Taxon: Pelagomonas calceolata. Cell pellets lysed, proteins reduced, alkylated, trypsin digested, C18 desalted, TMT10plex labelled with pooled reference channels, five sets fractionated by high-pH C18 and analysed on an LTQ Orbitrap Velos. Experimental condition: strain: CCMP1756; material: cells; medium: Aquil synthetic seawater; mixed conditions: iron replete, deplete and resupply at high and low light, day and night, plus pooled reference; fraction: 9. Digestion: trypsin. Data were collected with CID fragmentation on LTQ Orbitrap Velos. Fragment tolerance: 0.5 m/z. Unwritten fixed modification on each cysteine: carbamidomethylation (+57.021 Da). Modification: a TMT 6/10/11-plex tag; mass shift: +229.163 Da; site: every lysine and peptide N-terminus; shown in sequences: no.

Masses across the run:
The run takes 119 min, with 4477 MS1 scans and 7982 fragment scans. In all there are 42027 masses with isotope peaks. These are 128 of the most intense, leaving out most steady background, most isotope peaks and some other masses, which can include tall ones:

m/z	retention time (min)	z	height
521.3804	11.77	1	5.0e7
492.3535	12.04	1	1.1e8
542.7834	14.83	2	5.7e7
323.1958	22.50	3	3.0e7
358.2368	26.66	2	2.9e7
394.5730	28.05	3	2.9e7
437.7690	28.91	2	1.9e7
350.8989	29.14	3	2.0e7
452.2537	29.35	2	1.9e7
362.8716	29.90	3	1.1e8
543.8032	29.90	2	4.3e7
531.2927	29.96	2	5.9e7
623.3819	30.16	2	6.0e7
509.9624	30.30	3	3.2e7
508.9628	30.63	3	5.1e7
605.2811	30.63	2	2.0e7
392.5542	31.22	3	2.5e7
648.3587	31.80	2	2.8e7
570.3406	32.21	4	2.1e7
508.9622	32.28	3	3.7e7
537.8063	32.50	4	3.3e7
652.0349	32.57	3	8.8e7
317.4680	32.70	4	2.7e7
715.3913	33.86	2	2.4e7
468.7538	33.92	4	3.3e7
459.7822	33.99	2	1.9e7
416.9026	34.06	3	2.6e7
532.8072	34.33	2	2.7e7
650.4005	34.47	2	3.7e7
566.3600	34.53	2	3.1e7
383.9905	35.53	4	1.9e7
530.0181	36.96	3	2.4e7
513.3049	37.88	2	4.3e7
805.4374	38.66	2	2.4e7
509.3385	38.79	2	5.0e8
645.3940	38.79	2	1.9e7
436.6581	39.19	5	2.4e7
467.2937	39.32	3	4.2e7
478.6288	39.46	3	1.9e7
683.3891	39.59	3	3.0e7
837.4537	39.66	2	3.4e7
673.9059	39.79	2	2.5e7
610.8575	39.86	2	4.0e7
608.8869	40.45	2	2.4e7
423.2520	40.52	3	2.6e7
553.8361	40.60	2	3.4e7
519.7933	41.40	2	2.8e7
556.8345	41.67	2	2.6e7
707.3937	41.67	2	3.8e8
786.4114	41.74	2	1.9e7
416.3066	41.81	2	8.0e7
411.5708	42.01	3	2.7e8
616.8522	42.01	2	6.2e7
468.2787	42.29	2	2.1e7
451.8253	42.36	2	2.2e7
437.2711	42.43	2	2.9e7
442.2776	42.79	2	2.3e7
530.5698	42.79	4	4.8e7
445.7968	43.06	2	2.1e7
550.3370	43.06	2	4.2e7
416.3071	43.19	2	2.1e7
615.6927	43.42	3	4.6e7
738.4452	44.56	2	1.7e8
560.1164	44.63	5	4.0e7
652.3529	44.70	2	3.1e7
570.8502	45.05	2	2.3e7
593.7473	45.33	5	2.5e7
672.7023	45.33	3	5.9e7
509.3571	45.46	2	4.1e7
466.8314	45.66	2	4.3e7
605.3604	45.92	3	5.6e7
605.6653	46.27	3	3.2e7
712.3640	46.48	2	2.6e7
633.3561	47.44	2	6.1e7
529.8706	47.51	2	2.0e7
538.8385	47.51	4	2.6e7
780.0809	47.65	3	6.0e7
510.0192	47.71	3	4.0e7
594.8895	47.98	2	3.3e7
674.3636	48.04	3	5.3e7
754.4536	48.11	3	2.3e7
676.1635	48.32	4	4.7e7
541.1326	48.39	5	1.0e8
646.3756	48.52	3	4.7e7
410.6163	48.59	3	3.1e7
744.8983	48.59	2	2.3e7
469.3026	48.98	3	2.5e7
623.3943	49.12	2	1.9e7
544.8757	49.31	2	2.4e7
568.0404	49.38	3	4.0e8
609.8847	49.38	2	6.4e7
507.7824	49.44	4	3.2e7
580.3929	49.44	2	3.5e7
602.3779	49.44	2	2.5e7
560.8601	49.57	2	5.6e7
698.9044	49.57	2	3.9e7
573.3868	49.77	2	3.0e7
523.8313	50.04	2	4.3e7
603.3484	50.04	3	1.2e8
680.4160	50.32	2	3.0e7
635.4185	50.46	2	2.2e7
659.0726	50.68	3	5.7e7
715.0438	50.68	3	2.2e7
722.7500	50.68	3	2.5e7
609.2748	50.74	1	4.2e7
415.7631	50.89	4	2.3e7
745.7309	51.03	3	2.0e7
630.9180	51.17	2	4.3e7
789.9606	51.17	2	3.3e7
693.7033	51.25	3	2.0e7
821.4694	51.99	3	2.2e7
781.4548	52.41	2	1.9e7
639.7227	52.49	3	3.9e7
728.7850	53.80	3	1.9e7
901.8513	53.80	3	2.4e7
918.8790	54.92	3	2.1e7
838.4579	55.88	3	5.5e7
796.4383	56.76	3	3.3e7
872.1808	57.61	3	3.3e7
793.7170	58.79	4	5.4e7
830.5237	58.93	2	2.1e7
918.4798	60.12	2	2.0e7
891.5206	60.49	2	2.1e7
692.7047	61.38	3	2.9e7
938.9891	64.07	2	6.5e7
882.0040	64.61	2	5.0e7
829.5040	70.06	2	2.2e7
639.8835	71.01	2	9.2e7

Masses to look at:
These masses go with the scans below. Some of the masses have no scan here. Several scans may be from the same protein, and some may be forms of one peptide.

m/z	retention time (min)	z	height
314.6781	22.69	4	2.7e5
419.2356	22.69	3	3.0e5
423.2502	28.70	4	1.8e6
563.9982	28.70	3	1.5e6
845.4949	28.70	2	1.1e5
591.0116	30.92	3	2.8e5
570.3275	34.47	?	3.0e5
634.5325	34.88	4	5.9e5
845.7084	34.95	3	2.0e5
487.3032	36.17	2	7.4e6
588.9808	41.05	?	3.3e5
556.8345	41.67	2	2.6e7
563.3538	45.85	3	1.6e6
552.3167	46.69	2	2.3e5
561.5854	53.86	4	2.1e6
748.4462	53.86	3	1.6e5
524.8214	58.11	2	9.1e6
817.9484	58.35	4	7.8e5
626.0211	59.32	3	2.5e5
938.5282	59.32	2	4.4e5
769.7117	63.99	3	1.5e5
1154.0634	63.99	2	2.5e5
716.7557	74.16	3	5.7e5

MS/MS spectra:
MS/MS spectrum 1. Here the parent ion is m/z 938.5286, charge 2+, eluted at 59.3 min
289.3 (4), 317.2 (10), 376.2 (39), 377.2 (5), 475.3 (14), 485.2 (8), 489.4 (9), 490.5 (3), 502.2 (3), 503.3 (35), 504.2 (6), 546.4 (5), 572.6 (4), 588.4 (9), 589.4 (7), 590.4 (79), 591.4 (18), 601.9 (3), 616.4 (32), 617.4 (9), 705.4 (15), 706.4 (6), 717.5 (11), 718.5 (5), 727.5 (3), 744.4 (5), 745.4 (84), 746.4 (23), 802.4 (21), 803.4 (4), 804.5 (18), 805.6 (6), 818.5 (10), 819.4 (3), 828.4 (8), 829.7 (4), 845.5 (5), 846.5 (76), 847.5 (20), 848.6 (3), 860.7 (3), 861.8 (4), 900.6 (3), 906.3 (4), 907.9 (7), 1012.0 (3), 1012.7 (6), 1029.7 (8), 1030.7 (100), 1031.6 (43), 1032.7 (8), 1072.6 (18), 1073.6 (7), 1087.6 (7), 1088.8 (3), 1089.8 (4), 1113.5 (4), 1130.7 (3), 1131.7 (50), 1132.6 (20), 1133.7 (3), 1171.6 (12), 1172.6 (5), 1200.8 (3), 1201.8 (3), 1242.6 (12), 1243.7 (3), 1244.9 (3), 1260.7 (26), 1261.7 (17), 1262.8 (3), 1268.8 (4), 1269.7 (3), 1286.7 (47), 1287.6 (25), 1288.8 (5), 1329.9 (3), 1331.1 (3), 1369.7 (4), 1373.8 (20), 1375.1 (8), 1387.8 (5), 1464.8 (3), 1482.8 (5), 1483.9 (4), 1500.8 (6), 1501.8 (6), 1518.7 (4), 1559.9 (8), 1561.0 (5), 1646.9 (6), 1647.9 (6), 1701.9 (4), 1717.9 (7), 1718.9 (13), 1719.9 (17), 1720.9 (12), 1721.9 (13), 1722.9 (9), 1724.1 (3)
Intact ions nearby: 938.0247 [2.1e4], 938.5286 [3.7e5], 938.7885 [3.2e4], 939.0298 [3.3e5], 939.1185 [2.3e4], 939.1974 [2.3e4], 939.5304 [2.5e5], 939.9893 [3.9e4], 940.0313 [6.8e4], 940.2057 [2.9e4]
Annotation:
ion	m/z
y1	376.2
y2	489.4
y3	590.4
y4	705.4
y5	804.5
y7	1030.7
y8	1131.7
y9	1260.7
y10	1373.8
y11	1559.9
b1	317.2
b2	503.3
b3	616.4
b4	745.4
b5	846.5
b7	1072.6
b8	1171.6
b9	1286.7
b10	1387.8
b11	1500.8
y9-H2O	1242.6
b4-H2O	727.5
b5-H2O	828.4
b9-H2O	1268.8
b10-H2O	1369.7
b11-H2O	1482.8
a1	289.3
a2	475.3
a3	588.4
a4	717.5
a5	818.5
y1 iso1	377.2
y2 iso1	490.5
b2 iso1	504.2
y3 iso1	591.4
b3 iso1	617.4
y4 iso1	706.4
b4 iso1	746.4
y5 iso1	805.6
b5 iso1	847.5
y7 iso1	1031.6
b7 iso1	1073.6
y8 iso1	1132.6
b8 iso1	1172.6
y9 iso1	1261.7
b9-H2O iso1	1269.7
b9 iso1	1287.6
b11-H2O iso1	1483.9
b11 iso1	1501.8
y11 iso1	1561.0
Shortlist:
  SWLETPEVDTIK	99%
Source protein: Aminotransferase class I/classII large domain-containing protein (PCAL00307_LOCUS7466, A0A7S3ZS11)

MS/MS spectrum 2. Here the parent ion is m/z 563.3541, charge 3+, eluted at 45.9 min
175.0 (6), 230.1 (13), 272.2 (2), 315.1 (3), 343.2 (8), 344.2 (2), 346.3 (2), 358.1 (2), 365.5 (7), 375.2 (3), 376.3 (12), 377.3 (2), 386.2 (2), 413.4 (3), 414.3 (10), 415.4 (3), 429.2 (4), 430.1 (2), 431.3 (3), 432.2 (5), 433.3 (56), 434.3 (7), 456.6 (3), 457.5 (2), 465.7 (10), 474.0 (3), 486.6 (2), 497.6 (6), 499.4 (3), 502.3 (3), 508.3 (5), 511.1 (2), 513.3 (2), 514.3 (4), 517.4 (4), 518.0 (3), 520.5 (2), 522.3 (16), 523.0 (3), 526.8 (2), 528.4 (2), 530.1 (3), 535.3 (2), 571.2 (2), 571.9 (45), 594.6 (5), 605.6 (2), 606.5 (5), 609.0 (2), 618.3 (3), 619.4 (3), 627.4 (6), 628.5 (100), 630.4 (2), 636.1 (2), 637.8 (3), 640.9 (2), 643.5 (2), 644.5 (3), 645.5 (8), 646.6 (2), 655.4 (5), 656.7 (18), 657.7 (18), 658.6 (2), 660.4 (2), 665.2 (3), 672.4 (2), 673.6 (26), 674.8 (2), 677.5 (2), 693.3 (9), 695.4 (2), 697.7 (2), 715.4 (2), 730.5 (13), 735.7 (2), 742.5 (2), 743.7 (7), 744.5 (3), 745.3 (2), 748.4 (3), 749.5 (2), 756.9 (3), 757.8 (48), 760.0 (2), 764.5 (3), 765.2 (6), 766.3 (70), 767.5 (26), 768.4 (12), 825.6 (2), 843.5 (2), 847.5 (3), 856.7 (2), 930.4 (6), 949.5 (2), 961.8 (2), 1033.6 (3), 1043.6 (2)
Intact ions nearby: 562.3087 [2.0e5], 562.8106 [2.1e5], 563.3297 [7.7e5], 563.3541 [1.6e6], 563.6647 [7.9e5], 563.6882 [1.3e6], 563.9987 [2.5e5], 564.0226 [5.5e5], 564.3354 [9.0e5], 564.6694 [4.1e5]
Annotation:
ion	m/z
y1	175.0
y3	375.2
y7	1033.6
y7++	517.4
y9++	637.8
y10++	673.6
b1	343.2
b2	414.3
b4	655.4
b9++	693.3
b10++	757.8
a2	386.2
a3	514.3
b2 iso1	415.4
Shortlist:
  LAQISTIKAER	75%
  another sequence or form	25%
Source protein: glutamate dehydrogenase (NADP(+)) (PCAL00307_LOCUS187, A0A7S3ZJ22), if the peptide is right

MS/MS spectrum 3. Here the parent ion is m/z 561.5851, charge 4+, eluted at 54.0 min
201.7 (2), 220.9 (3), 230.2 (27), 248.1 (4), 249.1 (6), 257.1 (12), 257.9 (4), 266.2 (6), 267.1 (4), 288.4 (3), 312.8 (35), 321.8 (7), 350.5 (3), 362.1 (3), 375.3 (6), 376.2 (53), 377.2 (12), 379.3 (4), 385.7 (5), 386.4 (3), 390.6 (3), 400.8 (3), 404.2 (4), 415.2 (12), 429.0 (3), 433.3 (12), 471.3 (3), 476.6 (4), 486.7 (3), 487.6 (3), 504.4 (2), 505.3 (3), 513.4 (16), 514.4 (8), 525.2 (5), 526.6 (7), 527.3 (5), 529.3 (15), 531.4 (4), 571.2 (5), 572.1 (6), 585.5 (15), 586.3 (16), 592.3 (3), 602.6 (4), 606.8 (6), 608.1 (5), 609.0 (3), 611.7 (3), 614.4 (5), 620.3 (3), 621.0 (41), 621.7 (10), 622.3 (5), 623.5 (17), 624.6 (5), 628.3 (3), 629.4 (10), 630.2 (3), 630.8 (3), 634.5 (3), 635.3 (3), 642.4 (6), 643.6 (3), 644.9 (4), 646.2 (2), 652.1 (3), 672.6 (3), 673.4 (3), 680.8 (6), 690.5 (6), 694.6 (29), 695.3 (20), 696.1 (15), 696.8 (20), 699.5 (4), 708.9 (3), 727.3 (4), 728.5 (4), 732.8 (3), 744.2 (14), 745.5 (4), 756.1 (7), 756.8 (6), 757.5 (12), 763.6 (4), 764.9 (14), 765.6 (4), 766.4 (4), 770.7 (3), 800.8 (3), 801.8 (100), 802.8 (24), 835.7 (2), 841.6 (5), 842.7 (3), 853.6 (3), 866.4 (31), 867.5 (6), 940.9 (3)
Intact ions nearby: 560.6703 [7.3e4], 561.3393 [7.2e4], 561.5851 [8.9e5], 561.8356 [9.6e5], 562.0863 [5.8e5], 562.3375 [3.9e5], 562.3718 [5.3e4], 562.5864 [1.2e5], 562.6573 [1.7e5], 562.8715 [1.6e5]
Annotation:
ion	m/z
y1	376.2
y2	513.4
y2++	257.1
y3	642.4
y4	757.5
b2	471.3
b3++	415.2
b7++	621.0
b8++	694.6
b9++	744.2
b10++	801.8
b11++	866.4
b12+++	623.5
b6++ or y8-H2O++	585.5
y1 iso1	377.2
y3 iso1	643.6
Shortlist:
  LQKPMLAFVDEHK	99%
Source protein: Aminotransferase class I/classII large domain-containing protein (PCAL00307_LOCUS7466, A0A7S3ZS11)

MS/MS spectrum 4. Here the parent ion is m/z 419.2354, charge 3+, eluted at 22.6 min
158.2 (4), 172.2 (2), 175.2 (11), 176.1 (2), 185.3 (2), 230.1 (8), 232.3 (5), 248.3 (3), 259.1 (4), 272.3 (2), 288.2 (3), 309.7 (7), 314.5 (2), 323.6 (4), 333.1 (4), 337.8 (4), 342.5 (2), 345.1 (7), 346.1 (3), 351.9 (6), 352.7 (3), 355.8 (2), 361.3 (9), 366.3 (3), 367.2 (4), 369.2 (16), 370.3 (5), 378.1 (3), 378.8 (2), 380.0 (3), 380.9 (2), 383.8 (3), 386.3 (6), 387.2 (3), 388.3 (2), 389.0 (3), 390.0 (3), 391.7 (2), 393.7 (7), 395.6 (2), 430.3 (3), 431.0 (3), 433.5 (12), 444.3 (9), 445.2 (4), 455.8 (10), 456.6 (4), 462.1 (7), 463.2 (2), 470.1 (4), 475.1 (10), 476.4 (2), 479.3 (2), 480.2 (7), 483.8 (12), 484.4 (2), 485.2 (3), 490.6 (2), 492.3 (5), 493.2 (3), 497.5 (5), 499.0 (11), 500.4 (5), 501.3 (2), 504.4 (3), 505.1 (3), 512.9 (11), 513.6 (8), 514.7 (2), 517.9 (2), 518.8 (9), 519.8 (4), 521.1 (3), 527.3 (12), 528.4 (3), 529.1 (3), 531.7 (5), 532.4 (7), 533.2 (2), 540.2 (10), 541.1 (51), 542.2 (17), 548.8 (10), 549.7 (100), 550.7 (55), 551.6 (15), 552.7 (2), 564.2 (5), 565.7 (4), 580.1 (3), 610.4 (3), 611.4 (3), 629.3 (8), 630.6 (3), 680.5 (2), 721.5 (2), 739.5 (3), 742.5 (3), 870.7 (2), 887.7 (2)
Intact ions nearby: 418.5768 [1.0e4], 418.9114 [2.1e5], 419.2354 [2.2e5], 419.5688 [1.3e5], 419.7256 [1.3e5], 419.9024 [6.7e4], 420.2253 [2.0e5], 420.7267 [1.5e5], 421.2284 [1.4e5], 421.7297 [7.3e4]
Annotation:
ion	m/z
y1	175.2
y2	232.3
y3	369.2
y4	497.5
y5	610.4
y6	739.5
b1	361.3
b5	887.7
b5++	444.3
b6++	512.9
b7++	541.1
Shortlist:
  MRELQHGR	99%
Source protein: Uncharacterized protein (PECAL_5P19280, A0A8J2X663)

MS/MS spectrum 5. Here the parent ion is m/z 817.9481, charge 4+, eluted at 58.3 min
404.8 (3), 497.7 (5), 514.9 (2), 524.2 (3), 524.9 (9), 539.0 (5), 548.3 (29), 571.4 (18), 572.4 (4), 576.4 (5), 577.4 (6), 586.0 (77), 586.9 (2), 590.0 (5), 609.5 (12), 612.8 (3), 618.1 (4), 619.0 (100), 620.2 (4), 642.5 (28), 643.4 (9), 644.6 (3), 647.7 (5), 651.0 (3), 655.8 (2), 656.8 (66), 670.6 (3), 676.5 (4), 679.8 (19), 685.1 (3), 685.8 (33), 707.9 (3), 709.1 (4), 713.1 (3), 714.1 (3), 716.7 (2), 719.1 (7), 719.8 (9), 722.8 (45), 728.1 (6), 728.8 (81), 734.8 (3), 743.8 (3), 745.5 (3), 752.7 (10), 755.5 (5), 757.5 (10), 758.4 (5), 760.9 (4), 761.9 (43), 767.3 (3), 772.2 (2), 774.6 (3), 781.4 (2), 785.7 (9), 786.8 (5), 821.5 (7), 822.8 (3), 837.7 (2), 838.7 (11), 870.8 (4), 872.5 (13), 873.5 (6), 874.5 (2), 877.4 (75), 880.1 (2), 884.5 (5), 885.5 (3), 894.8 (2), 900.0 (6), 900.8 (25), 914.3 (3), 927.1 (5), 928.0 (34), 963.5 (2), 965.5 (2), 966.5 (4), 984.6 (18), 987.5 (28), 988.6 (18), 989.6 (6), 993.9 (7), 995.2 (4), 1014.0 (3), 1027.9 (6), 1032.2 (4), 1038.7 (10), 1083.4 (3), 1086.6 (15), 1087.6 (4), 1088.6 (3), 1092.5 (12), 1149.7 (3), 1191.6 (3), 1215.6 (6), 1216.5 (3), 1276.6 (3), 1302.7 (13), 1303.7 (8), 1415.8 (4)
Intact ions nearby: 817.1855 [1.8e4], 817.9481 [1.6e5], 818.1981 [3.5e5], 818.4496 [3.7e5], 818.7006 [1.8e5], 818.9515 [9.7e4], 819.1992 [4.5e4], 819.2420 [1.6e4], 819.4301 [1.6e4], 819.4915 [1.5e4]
Annotation: none made
Shortlist: unassigned

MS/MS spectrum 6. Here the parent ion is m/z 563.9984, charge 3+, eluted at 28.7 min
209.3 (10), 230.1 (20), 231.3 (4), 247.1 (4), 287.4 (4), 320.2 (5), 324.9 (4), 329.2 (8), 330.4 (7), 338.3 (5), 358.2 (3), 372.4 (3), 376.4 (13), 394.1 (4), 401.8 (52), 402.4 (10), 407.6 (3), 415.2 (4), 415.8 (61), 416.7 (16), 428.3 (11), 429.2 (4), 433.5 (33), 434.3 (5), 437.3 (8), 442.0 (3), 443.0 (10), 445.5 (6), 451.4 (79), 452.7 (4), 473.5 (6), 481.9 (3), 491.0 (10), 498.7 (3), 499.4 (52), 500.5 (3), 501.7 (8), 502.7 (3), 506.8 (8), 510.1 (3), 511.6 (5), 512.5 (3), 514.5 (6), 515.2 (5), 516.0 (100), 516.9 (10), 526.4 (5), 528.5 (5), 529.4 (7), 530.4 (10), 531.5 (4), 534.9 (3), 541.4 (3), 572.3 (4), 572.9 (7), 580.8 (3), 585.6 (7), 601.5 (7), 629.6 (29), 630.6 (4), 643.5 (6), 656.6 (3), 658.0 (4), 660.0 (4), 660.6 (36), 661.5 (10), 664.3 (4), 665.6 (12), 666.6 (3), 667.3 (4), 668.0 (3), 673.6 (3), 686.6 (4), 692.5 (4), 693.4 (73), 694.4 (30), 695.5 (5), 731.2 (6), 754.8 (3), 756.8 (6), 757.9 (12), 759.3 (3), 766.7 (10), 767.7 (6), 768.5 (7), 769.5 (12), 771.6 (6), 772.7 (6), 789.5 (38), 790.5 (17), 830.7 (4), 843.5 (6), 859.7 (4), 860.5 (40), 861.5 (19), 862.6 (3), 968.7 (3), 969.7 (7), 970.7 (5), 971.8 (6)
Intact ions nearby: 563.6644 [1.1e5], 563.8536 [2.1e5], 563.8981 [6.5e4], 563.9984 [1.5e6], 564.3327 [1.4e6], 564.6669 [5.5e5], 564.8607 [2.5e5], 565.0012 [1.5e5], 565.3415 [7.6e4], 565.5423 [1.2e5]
Annotation:
ion	m/z
y1	376.4
y2	433.5
y4	660.6
y5	789.5
y6	860.5
y7++	499.4
b1	329.2
b2	428.3
b4	693.4
b5++	415.8
b6++	451.4
b7++	516.0
b9++	629.6
y3-NH3	530.4
b2 iso1	429.2
y2 iso1	434.3
y3-NH3 iso1	531.5
y4 iso1	661.5
b4 iso1	694.4
y5 iso1	790.5
y6 iso1	861.5
Shortlist:
  VVQHHAELNGK	99%
Source protein: Aminotransferase class I/classII large domain-containing protein (PCAL00307_LOCUS7466, A0A7S3ZS11)

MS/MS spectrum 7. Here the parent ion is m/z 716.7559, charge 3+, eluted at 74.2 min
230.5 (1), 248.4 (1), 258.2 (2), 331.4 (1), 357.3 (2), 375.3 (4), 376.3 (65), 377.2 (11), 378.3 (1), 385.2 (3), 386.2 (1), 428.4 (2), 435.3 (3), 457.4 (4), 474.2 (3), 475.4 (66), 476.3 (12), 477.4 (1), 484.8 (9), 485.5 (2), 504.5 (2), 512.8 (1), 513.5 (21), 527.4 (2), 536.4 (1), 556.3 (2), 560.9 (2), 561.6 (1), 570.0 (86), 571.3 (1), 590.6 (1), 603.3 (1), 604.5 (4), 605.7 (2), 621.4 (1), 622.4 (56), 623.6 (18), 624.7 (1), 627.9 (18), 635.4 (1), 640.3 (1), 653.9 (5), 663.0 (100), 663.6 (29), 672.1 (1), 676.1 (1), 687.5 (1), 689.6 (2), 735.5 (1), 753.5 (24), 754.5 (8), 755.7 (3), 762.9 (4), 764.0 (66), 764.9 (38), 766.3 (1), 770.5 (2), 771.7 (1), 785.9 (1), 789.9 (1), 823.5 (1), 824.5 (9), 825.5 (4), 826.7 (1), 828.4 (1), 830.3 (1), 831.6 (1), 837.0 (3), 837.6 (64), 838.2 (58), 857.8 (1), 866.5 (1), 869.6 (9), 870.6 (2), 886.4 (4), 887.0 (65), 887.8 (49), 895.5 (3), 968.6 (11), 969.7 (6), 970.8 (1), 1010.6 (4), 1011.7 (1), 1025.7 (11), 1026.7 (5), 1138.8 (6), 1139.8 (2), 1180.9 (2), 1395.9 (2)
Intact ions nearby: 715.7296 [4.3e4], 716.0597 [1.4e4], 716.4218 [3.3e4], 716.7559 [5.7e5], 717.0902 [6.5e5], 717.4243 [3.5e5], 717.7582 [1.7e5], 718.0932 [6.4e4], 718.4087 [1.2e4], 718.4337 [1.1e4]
Annotation:
ion	m/z
y1	376.3
y2	475.4
y3	622.4
y4	753.5
y5	824.5
y6	895.5
y7	1010.6
b3	527.4
b5	770.5
b6	869.6
b6++	435.3
b7	968.6
b7++	484.8
b8	1025.7
b8++	513.5
b9	1138.8
b9++	570.0
b10++	627.9
b11++	663.0
b13++	764.0
b14++	837.6
b15++	887.0
y2-H2O	457.4
y3-H2O	604.5
b11-H2O++	653.9
b12-H2O++	689.6
y1 iso1	377.2
y2 iso1	476.3
y3-H2O iso1	605.7
y3 iso1	623.6
y4 iso1	754.5
y5 iso1	825.5
b6 iso1	870.6
b7 iso1	969.7
y7 iso1	1011.7
b8 iso1	1026.7
b9 iso1	1139.8
Shortlist:
  AILENVVGIDAAMFVK	99%
Source protein: Aminotransferase class I/classII large domain-containing protein (PCAL00307_LOCUS7466, A0A7S3ZS11)

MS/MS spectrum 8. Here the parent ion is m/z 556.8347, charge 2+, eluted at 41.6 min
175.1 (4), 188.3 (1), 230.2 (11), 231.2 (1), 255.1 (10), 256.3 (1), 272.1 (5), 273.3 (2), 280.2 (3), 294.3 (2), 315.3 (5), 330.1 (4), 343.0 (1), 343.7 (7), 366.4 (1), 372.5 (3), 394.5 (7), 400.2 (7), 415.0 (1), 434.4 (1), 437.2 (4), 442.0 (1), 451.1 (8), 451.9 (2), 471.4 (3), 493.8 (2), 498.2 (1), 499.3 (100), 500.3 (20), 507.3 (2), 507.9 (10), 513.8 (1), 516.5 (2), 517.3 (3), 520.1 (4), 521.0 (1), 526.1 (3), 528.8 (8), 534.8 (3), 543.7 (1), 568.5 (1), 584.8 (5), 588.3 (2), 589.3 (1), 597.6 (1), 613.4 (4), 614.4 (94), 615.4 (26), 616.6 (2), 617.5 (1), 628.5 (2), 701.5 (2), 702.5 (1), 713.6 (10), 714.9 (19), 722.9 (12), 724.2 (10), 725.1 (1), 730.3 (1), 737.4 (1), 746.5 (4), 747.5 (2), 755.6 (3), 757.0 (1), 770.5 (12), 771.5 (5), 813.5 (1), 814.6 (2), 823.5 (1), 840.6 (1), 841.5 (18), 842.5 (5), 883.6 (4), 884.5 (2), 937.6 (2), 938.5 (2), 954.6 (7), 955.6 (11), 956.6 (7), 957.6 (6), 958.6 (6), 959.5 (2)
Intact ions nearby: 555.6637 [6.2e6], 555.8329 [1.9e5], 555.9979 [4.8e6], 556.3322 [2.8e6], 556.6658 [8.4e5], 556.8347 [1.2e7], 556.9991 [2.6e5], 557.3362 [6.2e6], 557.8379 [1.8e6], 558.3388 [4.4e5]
Annotation:
ion	m/z
y1	175.1
y2	272.1
y4	499.3
y5	614.4
y7	770.5
b6	841.5
b7	938.5
y2-NH3	255.1
a1	315.3
a3	471.4
b5 or y6	713.6
y4 iso1	500.3
y5 iso1	615.4
y7 iso1	771.5
b6 iso1	842.5
Shortlist:
  LGVDVQPR	99%
Source protein: Aminotransferase class I/classII large domain-containing protein (PCAL00307_LOCUS7466, A0A7S3ZS11)

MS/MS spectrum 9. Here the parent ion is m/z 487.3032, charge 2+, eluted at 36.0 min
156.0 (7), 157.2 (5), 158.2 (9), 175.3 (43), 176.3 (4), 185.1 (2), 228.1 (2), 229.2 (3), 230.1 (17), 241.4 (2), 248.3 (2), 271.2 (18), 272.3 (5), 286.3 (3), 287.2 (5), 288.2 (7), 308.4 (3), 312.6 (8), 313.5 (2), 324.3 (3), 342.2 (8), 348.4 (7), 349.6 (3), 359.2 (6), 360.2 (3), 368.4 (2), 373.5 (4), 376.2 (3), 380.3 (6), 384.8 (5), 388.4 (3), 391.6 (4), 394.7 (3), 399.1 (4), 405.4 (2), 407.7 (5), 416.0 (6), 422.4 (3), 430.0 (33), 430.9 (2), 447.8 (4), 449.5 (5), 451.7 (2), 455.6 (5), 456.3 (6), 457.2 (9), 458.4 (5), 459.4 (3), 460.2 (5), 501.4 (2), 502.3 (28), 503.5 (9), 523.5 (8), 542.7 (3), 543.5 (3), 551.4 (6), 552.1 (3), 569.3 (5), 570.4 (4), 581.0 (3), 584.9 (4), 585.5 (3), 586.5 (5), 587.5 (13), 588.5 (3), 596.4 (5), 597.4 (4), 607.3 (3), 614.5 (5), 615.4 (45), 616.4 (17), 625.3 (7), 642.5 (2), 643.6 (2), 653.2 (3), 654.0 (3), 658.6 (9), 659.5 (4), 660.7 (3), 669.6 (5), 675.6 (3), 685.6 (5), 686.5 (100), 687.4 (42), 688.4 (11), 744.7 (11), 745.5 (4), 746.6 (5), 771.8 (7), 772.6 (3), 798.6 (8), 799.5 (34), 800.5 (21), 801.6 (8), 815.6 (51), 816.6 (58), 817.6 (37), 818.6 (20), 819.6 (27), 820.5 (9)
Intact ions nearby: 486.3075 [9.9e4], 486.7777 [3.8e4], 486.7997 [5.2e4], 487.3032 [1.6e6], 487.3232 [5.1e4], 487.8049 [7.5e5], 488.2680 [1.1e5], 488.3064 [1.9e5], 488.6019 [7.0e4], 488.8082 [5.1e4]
Annotation:
ion	m/z
y1	175.3
y2	288.2
y5	586.5
y6	687.4
b1	287.2
b2	388.4
b3	502.3
b4	615.4
b5	686.5
b6	799.5
y1-NH3	158.2
y2-NH3	271.2
y3-NH3	342.2
a4	587.5
b3 iso1	503.5
b4 iso1	616.4
y6 iso1	688.4
b6 iso1	800.5
Shortlist:
  GTNLALR	99%
Source protein: Small ribosomal subunit protein uS7 domain-containing protein (PCAL00307_LOCUS3162, A0A7S3ZMH5)

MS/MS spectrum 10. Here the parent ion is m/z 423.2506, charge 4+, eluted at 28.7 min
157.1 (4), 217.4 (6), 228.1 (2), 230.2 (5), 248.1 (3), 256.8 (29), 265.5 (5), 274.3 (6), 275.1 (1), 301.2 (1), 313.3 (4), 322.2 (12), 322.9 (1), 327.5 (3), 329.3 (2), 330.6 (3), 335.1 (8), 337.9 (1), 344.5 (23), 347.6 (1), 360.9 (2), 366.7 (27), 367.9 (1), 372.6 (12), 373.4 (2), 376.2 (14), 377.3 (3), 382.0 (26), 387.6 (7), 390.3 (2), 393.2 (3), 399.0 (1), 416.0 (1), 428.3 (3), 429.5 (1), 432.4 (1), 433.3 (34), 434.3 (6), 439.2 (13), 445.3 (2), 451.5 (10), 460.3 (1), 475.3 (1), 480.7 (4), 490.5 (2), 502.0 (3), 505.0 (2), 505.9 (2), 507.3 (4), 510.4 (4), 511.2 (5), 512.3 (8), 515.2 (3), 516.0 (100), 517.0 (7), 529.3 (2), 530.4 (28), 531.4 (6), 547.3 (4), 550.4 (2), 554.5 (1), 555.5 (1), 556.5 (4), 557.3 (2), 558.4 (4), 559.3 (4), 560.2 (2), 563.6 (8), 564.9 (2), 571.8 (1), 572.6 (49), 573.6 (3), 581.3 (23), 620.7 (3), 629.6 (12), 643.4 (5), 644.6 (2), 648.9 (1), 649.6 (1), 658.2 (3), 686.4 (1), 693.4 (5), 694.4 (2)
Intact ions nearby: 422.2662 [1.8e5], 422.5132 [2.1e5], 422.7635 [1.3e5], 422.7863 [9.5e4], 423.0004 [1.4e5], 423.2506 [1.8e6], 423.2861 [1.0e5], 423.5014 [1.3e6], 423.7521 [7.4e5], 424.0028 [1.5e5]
The same neutral mass as scan 6, in a different charge state and at about the same time. Recurring here: that scan's b1, b2, b4, b6++, b7++, b9++, y1 and y2.
Annotation:
ion	m/z
y1	376.2
y2	433.3
y3	547.3
b1	329.3
b2	428.3
b3	556.5
b4	693.4
b6++	451.5
b7++	516.0
b7+++	344.5
b8++	572.6
b8+++	382.0
b9++	629.6
b10+++	439.2
y3-NH3	530.4
b8-H2O++	563.6
y1 iso1	377.3
b2 iso1	429.5
y2 iso1	434.3
y3-NH3 iso1	531.4
b3 iso1	557.3
b4 iso1	694.4
Shortlist:
  VVQHHAELNGK	99%
Source protein: Aminotransferase class I/classII large domain-containing protein (PCAL00307_LOCUS7466, A0A7S3ZS11)

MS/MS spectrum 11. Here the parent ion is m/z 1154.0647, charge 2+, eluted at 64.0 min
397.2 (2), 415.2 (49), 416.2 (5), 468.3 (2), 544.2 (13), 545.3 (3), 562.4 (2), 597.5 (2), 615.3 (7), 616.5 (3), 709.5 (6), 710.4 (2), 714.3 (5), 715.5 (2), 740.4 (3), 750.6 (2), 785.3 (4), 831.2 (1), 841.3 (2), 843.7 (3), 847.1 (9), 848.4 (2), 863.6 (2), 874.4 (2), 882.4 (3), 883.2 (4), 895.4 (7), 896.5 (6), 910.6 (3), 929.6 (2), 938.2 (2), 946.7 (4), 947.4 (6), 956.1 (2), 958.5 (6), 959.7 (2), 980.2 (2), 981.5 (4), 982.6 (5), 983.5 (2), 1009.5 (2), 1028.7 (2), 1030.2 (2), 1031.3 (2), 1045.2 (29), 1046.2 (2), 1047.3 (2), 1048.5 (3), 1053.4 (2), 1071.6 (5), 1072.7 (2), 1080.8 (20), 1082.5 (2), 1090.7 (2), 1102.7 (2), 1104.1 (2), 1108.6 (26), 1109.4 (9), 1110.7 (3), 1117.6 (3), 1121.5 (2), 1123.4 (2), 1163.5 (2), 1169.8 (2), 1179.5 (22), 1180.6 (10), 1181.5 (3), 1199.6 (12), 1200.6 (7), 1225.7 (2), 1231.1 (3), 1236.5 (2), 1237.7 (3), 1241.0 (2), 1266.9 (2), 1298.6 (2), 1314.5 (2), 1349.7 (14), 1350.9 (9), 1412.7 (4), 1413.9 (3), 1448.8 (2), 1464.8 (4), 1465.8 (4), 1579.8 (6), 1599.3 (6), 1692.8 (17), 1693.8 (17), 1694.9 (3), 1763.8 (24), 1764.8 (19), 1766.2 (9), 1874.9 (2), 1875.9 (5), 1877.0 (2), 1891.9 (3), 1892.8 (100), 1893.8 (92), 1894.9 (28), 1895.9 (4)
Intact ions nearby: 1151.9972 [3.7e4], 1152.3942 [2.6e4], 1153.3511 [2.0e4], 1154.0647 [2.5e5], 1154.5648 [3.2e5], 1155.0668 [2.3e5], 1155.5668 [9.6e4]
Annotation:
ion	m/z
y4	415.2
y6	615.3
y9	958.5
y10	1071.6
y12	1199.6
y15	1412.7
b5	709.5
b7	895.4
b10	1108.6
b11	1179.5
b12	1236.5
b13	1349.7
b14	1464.8
b15	1579.8
b16	1692.8
b17	1763.8
b18	1892.8
y4-H2O	397.2
b18-H2O	1874.9
a9	981.5
y5 or b4-H2O	544.2
y4 iso1	416.2
y9 iso1	959.7
y10 iso1	1072.7
b10 iso1	1109.4
b11 iso1	1180.6
y12 iso1	1200.6
b13 iso1	1350.9
y15 iso1	1413.9
b14 iso1	1465.8
b16 iso1	1693.8
b17 iso1	1764.8
b18 iso1	1893.8
Shortlist:
  ASSSFGEGGVAGLDDIAEPVAE	99%
Source protein: Mitochondrial fission process protein 1 (PECAL_1P11260, A0A8J2WQD7)

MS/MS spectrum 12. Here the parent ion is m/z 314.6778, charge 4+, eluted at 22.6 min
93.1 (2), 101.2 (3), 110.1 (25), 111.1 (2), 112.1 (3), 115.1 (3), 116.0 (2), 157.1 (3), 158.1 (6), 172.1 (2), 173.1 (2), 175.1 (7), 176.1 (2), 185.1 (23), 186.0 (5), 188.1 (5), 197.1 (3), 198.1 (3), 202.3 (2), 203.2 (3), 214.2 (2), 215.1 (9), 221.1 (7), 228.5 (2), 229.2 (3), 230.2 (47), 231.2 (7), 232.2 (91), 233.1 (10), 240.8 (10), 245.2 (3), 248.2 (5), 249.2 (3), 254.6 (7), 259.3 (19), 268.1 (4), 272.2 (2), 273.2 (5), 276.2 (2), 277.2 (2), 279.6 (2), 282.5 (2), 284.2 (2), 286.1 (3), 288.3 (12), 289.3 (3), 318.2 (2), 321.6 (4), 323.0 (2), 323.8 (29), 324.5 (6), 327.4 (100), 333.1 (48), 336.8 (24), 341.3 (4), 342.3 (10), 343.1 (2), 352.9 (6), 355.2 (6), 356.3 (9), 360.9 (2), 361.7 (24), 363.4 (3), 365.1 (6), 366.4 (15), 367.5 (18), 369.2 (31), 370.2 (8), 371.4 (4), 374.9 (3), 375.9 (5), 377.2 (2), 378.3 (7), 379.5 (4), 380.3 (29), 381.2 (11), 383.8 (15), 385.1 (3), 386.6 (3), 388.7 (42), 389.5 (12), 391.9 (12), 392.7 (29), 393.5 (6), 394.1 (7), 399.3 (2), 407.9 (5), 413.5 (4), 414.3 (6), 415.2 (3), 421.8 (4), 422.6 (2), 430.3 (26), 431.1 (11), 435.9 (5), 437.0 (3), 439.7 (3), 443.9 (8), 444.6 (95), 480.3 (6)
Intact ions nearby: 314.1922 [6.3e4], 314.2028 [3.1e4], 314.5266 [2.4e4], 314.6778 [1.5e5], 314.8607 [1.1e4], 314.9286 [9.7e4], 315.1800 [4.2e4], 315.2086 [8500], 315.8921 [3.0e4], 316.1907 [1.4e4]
The same neutral mass as scan 4, in a different charge state and at about the same time. Recurring here: that scan's b5++, y1, y2 and y3.
Annotation:
ion	m/z
y1	175.1
y2	232.2
y3	369.2
b2++	259.3
b3++	323.8
b4++	380.3
b5++	444.6
y2-NH3	215.1
a1	333.1
imm H	110.1
Shortlist:
  MRELQHGR	99%
Source protein: Uncharacterized protein (PECAL_5P19280, A0A8J2X663)

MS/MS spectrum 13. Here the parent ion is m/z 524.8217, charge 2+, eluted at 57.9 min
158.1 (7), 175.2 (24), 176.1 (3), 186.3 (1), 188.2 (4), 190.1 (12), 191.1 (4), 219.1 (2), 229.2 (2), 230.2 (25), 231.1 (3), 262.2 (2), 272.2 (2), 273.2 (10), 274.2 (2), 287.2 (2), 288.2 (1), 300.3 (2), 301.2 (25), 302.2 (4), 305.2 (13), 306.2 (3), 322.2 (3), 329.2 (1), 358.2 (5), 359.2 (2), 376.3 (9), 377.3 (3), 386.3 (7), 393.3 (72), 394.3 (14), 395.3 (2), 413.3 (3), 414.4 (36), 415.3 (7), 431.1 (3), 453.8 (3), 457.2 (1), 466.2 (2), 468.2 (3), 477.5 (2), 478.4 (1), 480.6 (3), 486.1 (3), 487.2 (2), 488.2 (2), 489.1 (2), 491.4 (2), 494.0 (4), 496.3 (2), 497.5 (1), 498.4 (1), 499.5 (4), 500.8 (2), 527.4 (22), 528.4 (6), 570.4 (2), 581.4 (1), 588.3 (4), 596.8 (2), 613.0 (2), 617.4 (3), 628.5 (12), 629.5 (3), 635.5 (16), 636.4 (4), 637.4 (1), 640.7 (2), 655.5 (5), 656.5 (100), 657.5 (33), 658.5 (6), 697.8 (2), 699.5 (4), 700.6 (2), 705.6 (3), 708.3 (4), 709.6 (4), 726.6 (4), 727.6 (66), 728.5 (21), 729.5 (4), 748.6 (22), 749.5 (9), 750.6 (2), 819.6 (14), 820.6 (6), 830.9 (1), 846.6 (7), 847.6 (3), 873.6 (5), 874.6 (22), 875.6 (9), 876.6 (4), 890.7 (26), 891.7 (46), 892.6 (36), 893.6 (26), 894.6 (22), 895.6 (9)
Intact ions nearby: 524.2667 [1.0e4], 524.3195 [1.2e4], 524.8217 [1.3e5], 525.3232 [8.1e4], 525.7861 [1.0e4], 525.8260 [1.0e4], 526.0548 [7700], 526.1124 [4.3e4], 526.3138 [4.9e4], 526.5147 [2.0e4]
Annotation:
ion	m/z
y1	175.2
y2	322.2
y3	393.3
y5	635.5
y6	748.6
b1	301.2
b2	414.4
b3	527.4
b4	656.5
b5	727.6
b6	874.6
y2-NH3	305.2
y3-NH3	376.3
y5-H2O	617.4
b5-H2O	709.6
a1	273.2
a2	386.3
a3	499.5
a4	628.5
a5	699.5
a6	846.6
y3 iso1	394.3
b2 iso1	415.3
b3 iso1	528.4
y5 iso1	636.4
b4 iso1	657.5
b5 iso1	728.5
y6 iso1	749.5
b6 iso1	875.6
Shortlist:
  ALLEAFR	95%
Source protein: Aminotransferase class I/classII large domain-containing protein (PCAL00307_LOCUS7466, A0A7S3ZS11)

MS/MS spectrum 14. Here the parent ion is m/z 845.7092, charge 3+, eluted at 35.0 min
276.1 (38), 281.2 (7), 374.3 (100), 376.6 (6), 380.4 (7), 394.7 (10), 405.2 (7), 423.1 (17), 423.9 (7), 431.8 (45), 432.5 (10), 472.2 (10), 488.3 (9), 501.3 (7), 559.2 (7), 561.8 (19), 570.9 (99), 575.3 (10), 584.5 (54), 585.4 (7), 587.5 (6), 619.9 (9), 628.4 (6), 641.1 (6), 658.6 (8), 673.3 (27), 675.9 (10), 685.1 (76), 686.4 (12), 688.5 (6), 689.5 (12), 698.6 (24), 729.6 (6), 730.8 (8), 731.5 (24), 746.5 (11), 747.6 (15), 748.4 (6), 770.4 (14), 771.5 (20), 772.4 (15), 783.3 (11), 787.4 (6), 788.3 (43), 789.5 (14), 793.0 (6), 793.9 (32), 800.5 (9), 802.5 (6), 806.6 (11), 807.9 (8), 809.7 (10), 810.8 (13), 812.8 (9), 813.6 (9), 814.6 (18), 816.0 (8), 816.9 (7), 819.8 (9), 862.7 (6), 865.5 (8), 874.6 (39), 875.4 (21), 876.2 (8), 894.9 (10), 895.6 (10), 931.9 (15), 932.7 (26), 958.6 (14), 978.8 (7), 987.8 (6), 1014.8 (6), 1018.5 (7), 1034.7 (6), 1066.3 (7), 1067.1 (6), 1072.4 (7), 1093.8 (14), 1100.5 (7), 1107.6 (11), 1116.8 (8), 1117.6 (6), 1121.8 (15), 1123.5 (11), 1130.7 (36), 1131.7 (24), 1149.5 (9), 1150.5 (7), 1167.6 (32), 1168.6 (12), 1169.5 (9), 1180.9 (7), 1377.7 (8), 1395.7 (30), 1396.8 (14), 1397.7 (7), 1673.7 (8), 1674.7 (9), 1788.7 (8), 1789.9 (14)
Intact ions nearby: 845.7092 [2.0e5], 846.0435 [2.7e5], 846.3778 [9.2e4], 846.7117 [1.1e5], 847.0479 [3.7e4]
Annotation:
ion	m/z
y2	276.1
y3	405.2
y4++	281.2
y6++	374.3
y7++	431.8
y9++	570.9
y10++	628.4
y11++	685.1
y14++	874.6
y15++	931.9
b2	501.3
b4	673.3
b5	788.3
b5++	394.7
b8	1167.6
b8++	584.5
b9++	641.1
b10	1395.7
b10++	698.6
b12	1673.7
b13	1788.7
b13++	894.9
b15++	987.8
b17++	1130.7
b18++	1180.9
y9-H2O++	561.8
y11-H2O++	675.9
y14-H2O++	865.5
b5-H2O	770.4
b8-H2O	1149.5
b10-H2O++	689.5
b5 iso1	789.5
b8 iso1	1168.6
b10 iso1	1396.8
b12 iso1	1674.7
Shortlist:
  DRGDDTYDIDYDDGERETR	99%
Source protein: Uncharacterized protein (PECAL_5P17850, A0A8J2SZP4)

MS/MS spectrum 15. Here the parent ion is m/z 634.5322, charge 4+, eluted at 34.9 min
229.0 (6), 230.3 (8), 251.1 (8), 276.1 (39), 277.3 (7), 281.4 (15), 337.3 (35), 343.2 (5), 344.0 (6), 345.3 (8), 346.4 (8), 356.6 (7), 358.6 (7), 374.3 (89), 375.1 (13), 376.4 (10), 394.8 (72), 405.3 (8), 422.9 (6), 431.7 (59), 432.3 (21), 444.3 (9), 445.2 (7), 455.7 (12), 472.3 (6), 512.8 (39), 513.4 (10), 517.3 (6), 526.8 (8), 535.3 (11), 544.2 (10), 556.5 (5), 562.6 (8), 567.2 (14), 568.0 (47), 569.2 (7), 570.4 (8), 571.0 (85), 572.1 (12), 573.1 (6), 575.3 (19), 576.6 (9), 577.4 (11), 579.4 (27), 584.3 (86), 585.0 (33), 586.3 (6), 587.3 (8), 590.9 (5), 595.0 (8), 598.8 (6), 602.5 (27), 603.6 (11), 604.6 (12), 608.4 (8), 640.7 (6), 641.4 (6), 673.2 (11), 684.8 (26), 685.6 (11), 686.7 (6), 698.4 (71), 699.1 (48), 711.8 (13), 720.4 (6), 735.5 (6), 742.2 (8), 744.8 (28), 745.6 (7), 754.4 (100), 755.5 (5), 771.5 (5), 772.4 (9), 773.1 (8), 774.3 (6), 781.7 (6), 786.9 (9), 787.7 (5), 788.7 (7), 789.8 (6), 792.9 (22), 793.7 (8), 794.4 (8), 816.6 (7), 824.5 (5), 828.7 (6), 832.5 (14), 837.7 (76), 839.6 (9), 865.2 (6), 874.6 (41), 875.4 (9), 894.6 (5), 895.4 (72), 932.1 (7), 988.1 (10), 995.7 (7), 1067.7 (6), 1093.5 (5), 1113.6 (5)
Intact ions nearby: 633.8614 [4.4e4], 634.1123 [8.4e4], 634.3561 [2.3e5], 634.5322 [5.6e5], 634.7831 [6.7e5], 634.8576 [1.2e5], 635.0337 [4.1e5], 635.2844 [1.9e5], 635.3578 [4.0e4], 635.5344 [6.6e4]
Same neutral mass as scan 14, at another charge and at about the same time. The peaks in common include scan 14's y3, y4++, y6++, y7++, y9++, y11++, y14++ and y15++.
Annotation:
ion	m/z
y2	276.1
y3	405.3
y4++	281.4
y6++	374.3
y7++	431.7
y9++	571.0
y11++	684.8
y12++	742.2
y14++	874.6
y15++	932.1
b1	345.3
b2++	251.1
b4++	337.3
b5++	394.8
b7++	526.8
b8++	584.3
b10++	698.4
b12++	837.7
b15++	988.1
b17+++	754.4
Shortlist:
  DRGDDTYDIDYDDGERETR	99%
Source protein: Uncharacterized protein (PECAL_5P17850, A0A8J2SZP4)

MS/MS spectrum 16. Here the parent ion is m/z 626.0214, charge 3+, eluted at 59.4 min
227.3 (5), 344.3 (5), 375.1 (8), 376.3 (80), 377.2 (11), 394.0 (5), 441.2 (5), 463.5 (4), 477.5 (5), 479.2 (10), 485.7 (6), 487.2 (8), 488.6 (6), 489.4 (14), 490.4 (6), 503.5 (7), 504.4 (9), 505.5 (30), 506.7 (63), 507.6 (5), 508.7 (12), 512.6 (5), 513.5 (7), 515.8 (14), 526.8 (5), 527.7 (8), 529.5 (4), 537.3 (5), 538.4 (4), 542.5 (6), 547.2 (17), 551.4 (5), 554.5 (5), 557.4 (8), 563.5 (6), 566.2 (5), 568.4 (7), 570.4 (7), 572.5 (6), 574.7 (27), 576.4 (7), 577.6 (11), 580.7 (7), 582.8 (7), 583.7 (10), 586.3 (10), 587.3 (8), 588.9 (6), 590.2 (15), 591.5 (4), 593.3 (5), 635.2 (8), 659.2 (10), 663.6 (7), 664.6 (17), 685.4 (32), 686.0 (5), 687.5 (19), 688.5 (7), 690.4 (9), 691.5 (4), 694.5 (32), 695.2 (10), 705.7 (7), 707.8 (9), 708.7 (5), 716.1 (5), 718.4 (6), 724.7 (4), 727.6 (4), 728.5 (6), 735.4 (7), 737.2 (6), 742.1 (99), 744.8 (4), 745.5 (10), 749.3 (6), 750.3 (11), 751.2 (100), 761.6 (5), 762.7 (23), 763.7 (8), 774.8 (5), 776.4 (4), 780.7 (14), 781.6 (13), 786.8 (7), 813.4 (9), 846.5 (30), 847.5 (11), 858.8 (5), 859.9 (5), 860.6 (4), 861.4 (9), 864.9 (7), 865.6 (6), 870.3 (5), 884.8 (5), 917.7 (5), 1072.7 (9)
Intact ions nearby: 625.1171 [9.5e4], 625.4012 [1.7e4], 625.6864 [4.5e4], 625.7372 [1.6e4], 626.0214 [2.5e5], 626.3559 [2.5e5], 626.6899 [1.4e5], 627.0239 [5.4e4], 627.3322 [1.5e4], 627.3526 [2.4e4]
Same neutral mass as scan 1, in a different charge state and at about the same time. Recurring here: scan 1's b4, b5, b7, y1, y2 and y3.
Annotation:
ion	m/z
y1	376.3
y2	489.4
y3	590.2
y7++	515.8
y11++	780.7
b4	745.5
b5	846.5
b7	1072.7
b8++	586.3
b10++	694.5
b11++	751.2
y8-H2O++	557.4
b8-H2O++	577.6
b10-H2O++	685.4
b11-H2O++	742.1
y10++ or y4-H2O	687.5
y1 iso1	377.2
y2 iso1	490.4
b5 iso1	847.5
Shortlist:
  SWLETPEVDTIK	99%
Source protein: Aminotransferase class I/classII large domain-containing protein (PCAL00307_LOCUS7466, A0A7S3ZS11)

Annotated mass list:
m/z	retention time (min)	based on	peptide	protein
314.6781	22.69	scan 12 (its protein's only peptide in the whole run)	MRELQHGR	Uncharacterized protein (A0A8J2X663) (rests on one peptide)
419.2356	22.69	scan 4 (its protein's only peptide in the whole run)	MRELQHGR	Uncharacterized protein (A0A8J2X663) (rests on one peptide)
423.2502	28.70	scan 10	VVQHHAELNGK	Aminotransferase class I/classII large domain-containing protein (A0A7S3ZS11)
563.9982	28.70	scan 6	VVQHHAELNGK	Aminotransferase class I/classII large domain-containing protein (A0A7S3ZS11)
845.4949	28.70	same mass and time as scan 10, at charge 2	VVQHHAELNGK	Aminotransferase class I/classII large domain-containing protein (A0A7S3ZS11)
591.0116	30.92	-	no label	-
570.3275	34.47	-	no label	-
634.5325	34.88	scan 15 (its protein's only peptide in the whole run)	DRGDDTYDIDYDDGERETR	Uncharacterized protein (A0A8J2SZP4) (rests on one peptide)
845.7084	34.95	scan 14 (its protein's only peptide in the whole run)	DRGDDTYDIDYDDGERETR	Uncharacterized protein (A0A8J2SZP4) (rests on one peptide)
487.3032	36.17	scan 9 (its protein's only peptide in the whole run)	GTNLALR	Small ribosomal subunit protein uS7 domain-containing protein (A0A7S3ZMH5) (rests on one peptide)
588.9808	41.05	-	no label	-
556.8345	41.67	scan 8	LGVDVQPR	Aminotransferase class I/classII large domain-containing protein (A0A7S3ZS11)
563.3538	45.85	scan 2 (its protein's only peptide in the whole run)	LAQISTIKAER (uncertain)	glutamate dehydrogenase (NADP(+)) (A0A7S3ZJ22), if the peptide is right (rests on one peptide)
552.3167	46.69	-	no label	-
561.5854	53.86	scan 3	LQKPMLAFVDEHK	Aminotransferase class I/classII large domain-containing protein (A0A7S3ZS11)
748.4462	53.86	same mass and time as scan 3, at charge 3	LQKPMLAFVDEHK	Aminotransferase class I/classII large domain-containing protein (A0A7S3ZS11)
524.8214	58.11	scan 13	ALLEAFR	Aminotransferase class I/classII large domain-containing protein (A0A7S3ZS11)
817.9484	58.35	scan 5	no label	-
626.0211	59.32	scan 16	SWLETPEVDTIK	Aminotransferase class I/classII large domain-containing protein (A0A7S3ZS11)
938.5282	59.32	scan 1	SWLETPEVDTIK	Aminotransferase class I/classII large domain-containing protein (A0A7S3ZS11)
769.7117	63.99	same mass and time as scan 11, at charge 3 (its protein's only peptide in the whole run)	ASSSFGEGGVAGLDDIAEPVAE	Mitochondrial fission process protein 1 (A0A8J2WQD7) (rests on one peptide)
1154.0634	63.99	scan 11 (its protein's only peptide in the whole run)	ASSSFGEGGVAGLDDIAEPVAE	Mitochondrial fission process protein 1 (A0A8J2WQD7) (rests on one peptide)
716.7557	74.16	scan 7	AILENVVGIDAAMFVK	Aminotransferase class I/classII large domain-containing protein (A0A7S3ZS11)

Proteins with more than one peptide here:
- Scans 1, 3, 6, 7, 8, 10, 13 and 16: 6 peptides of Aminotransferase class I/classII large domain-containing protein (PCAL00307_LOCUS7466, A0A7S3ZS11). These scans cover residues 184-199, 296-306, 432-438, 458-469, 590-597 and 807-819 of its 930 residues.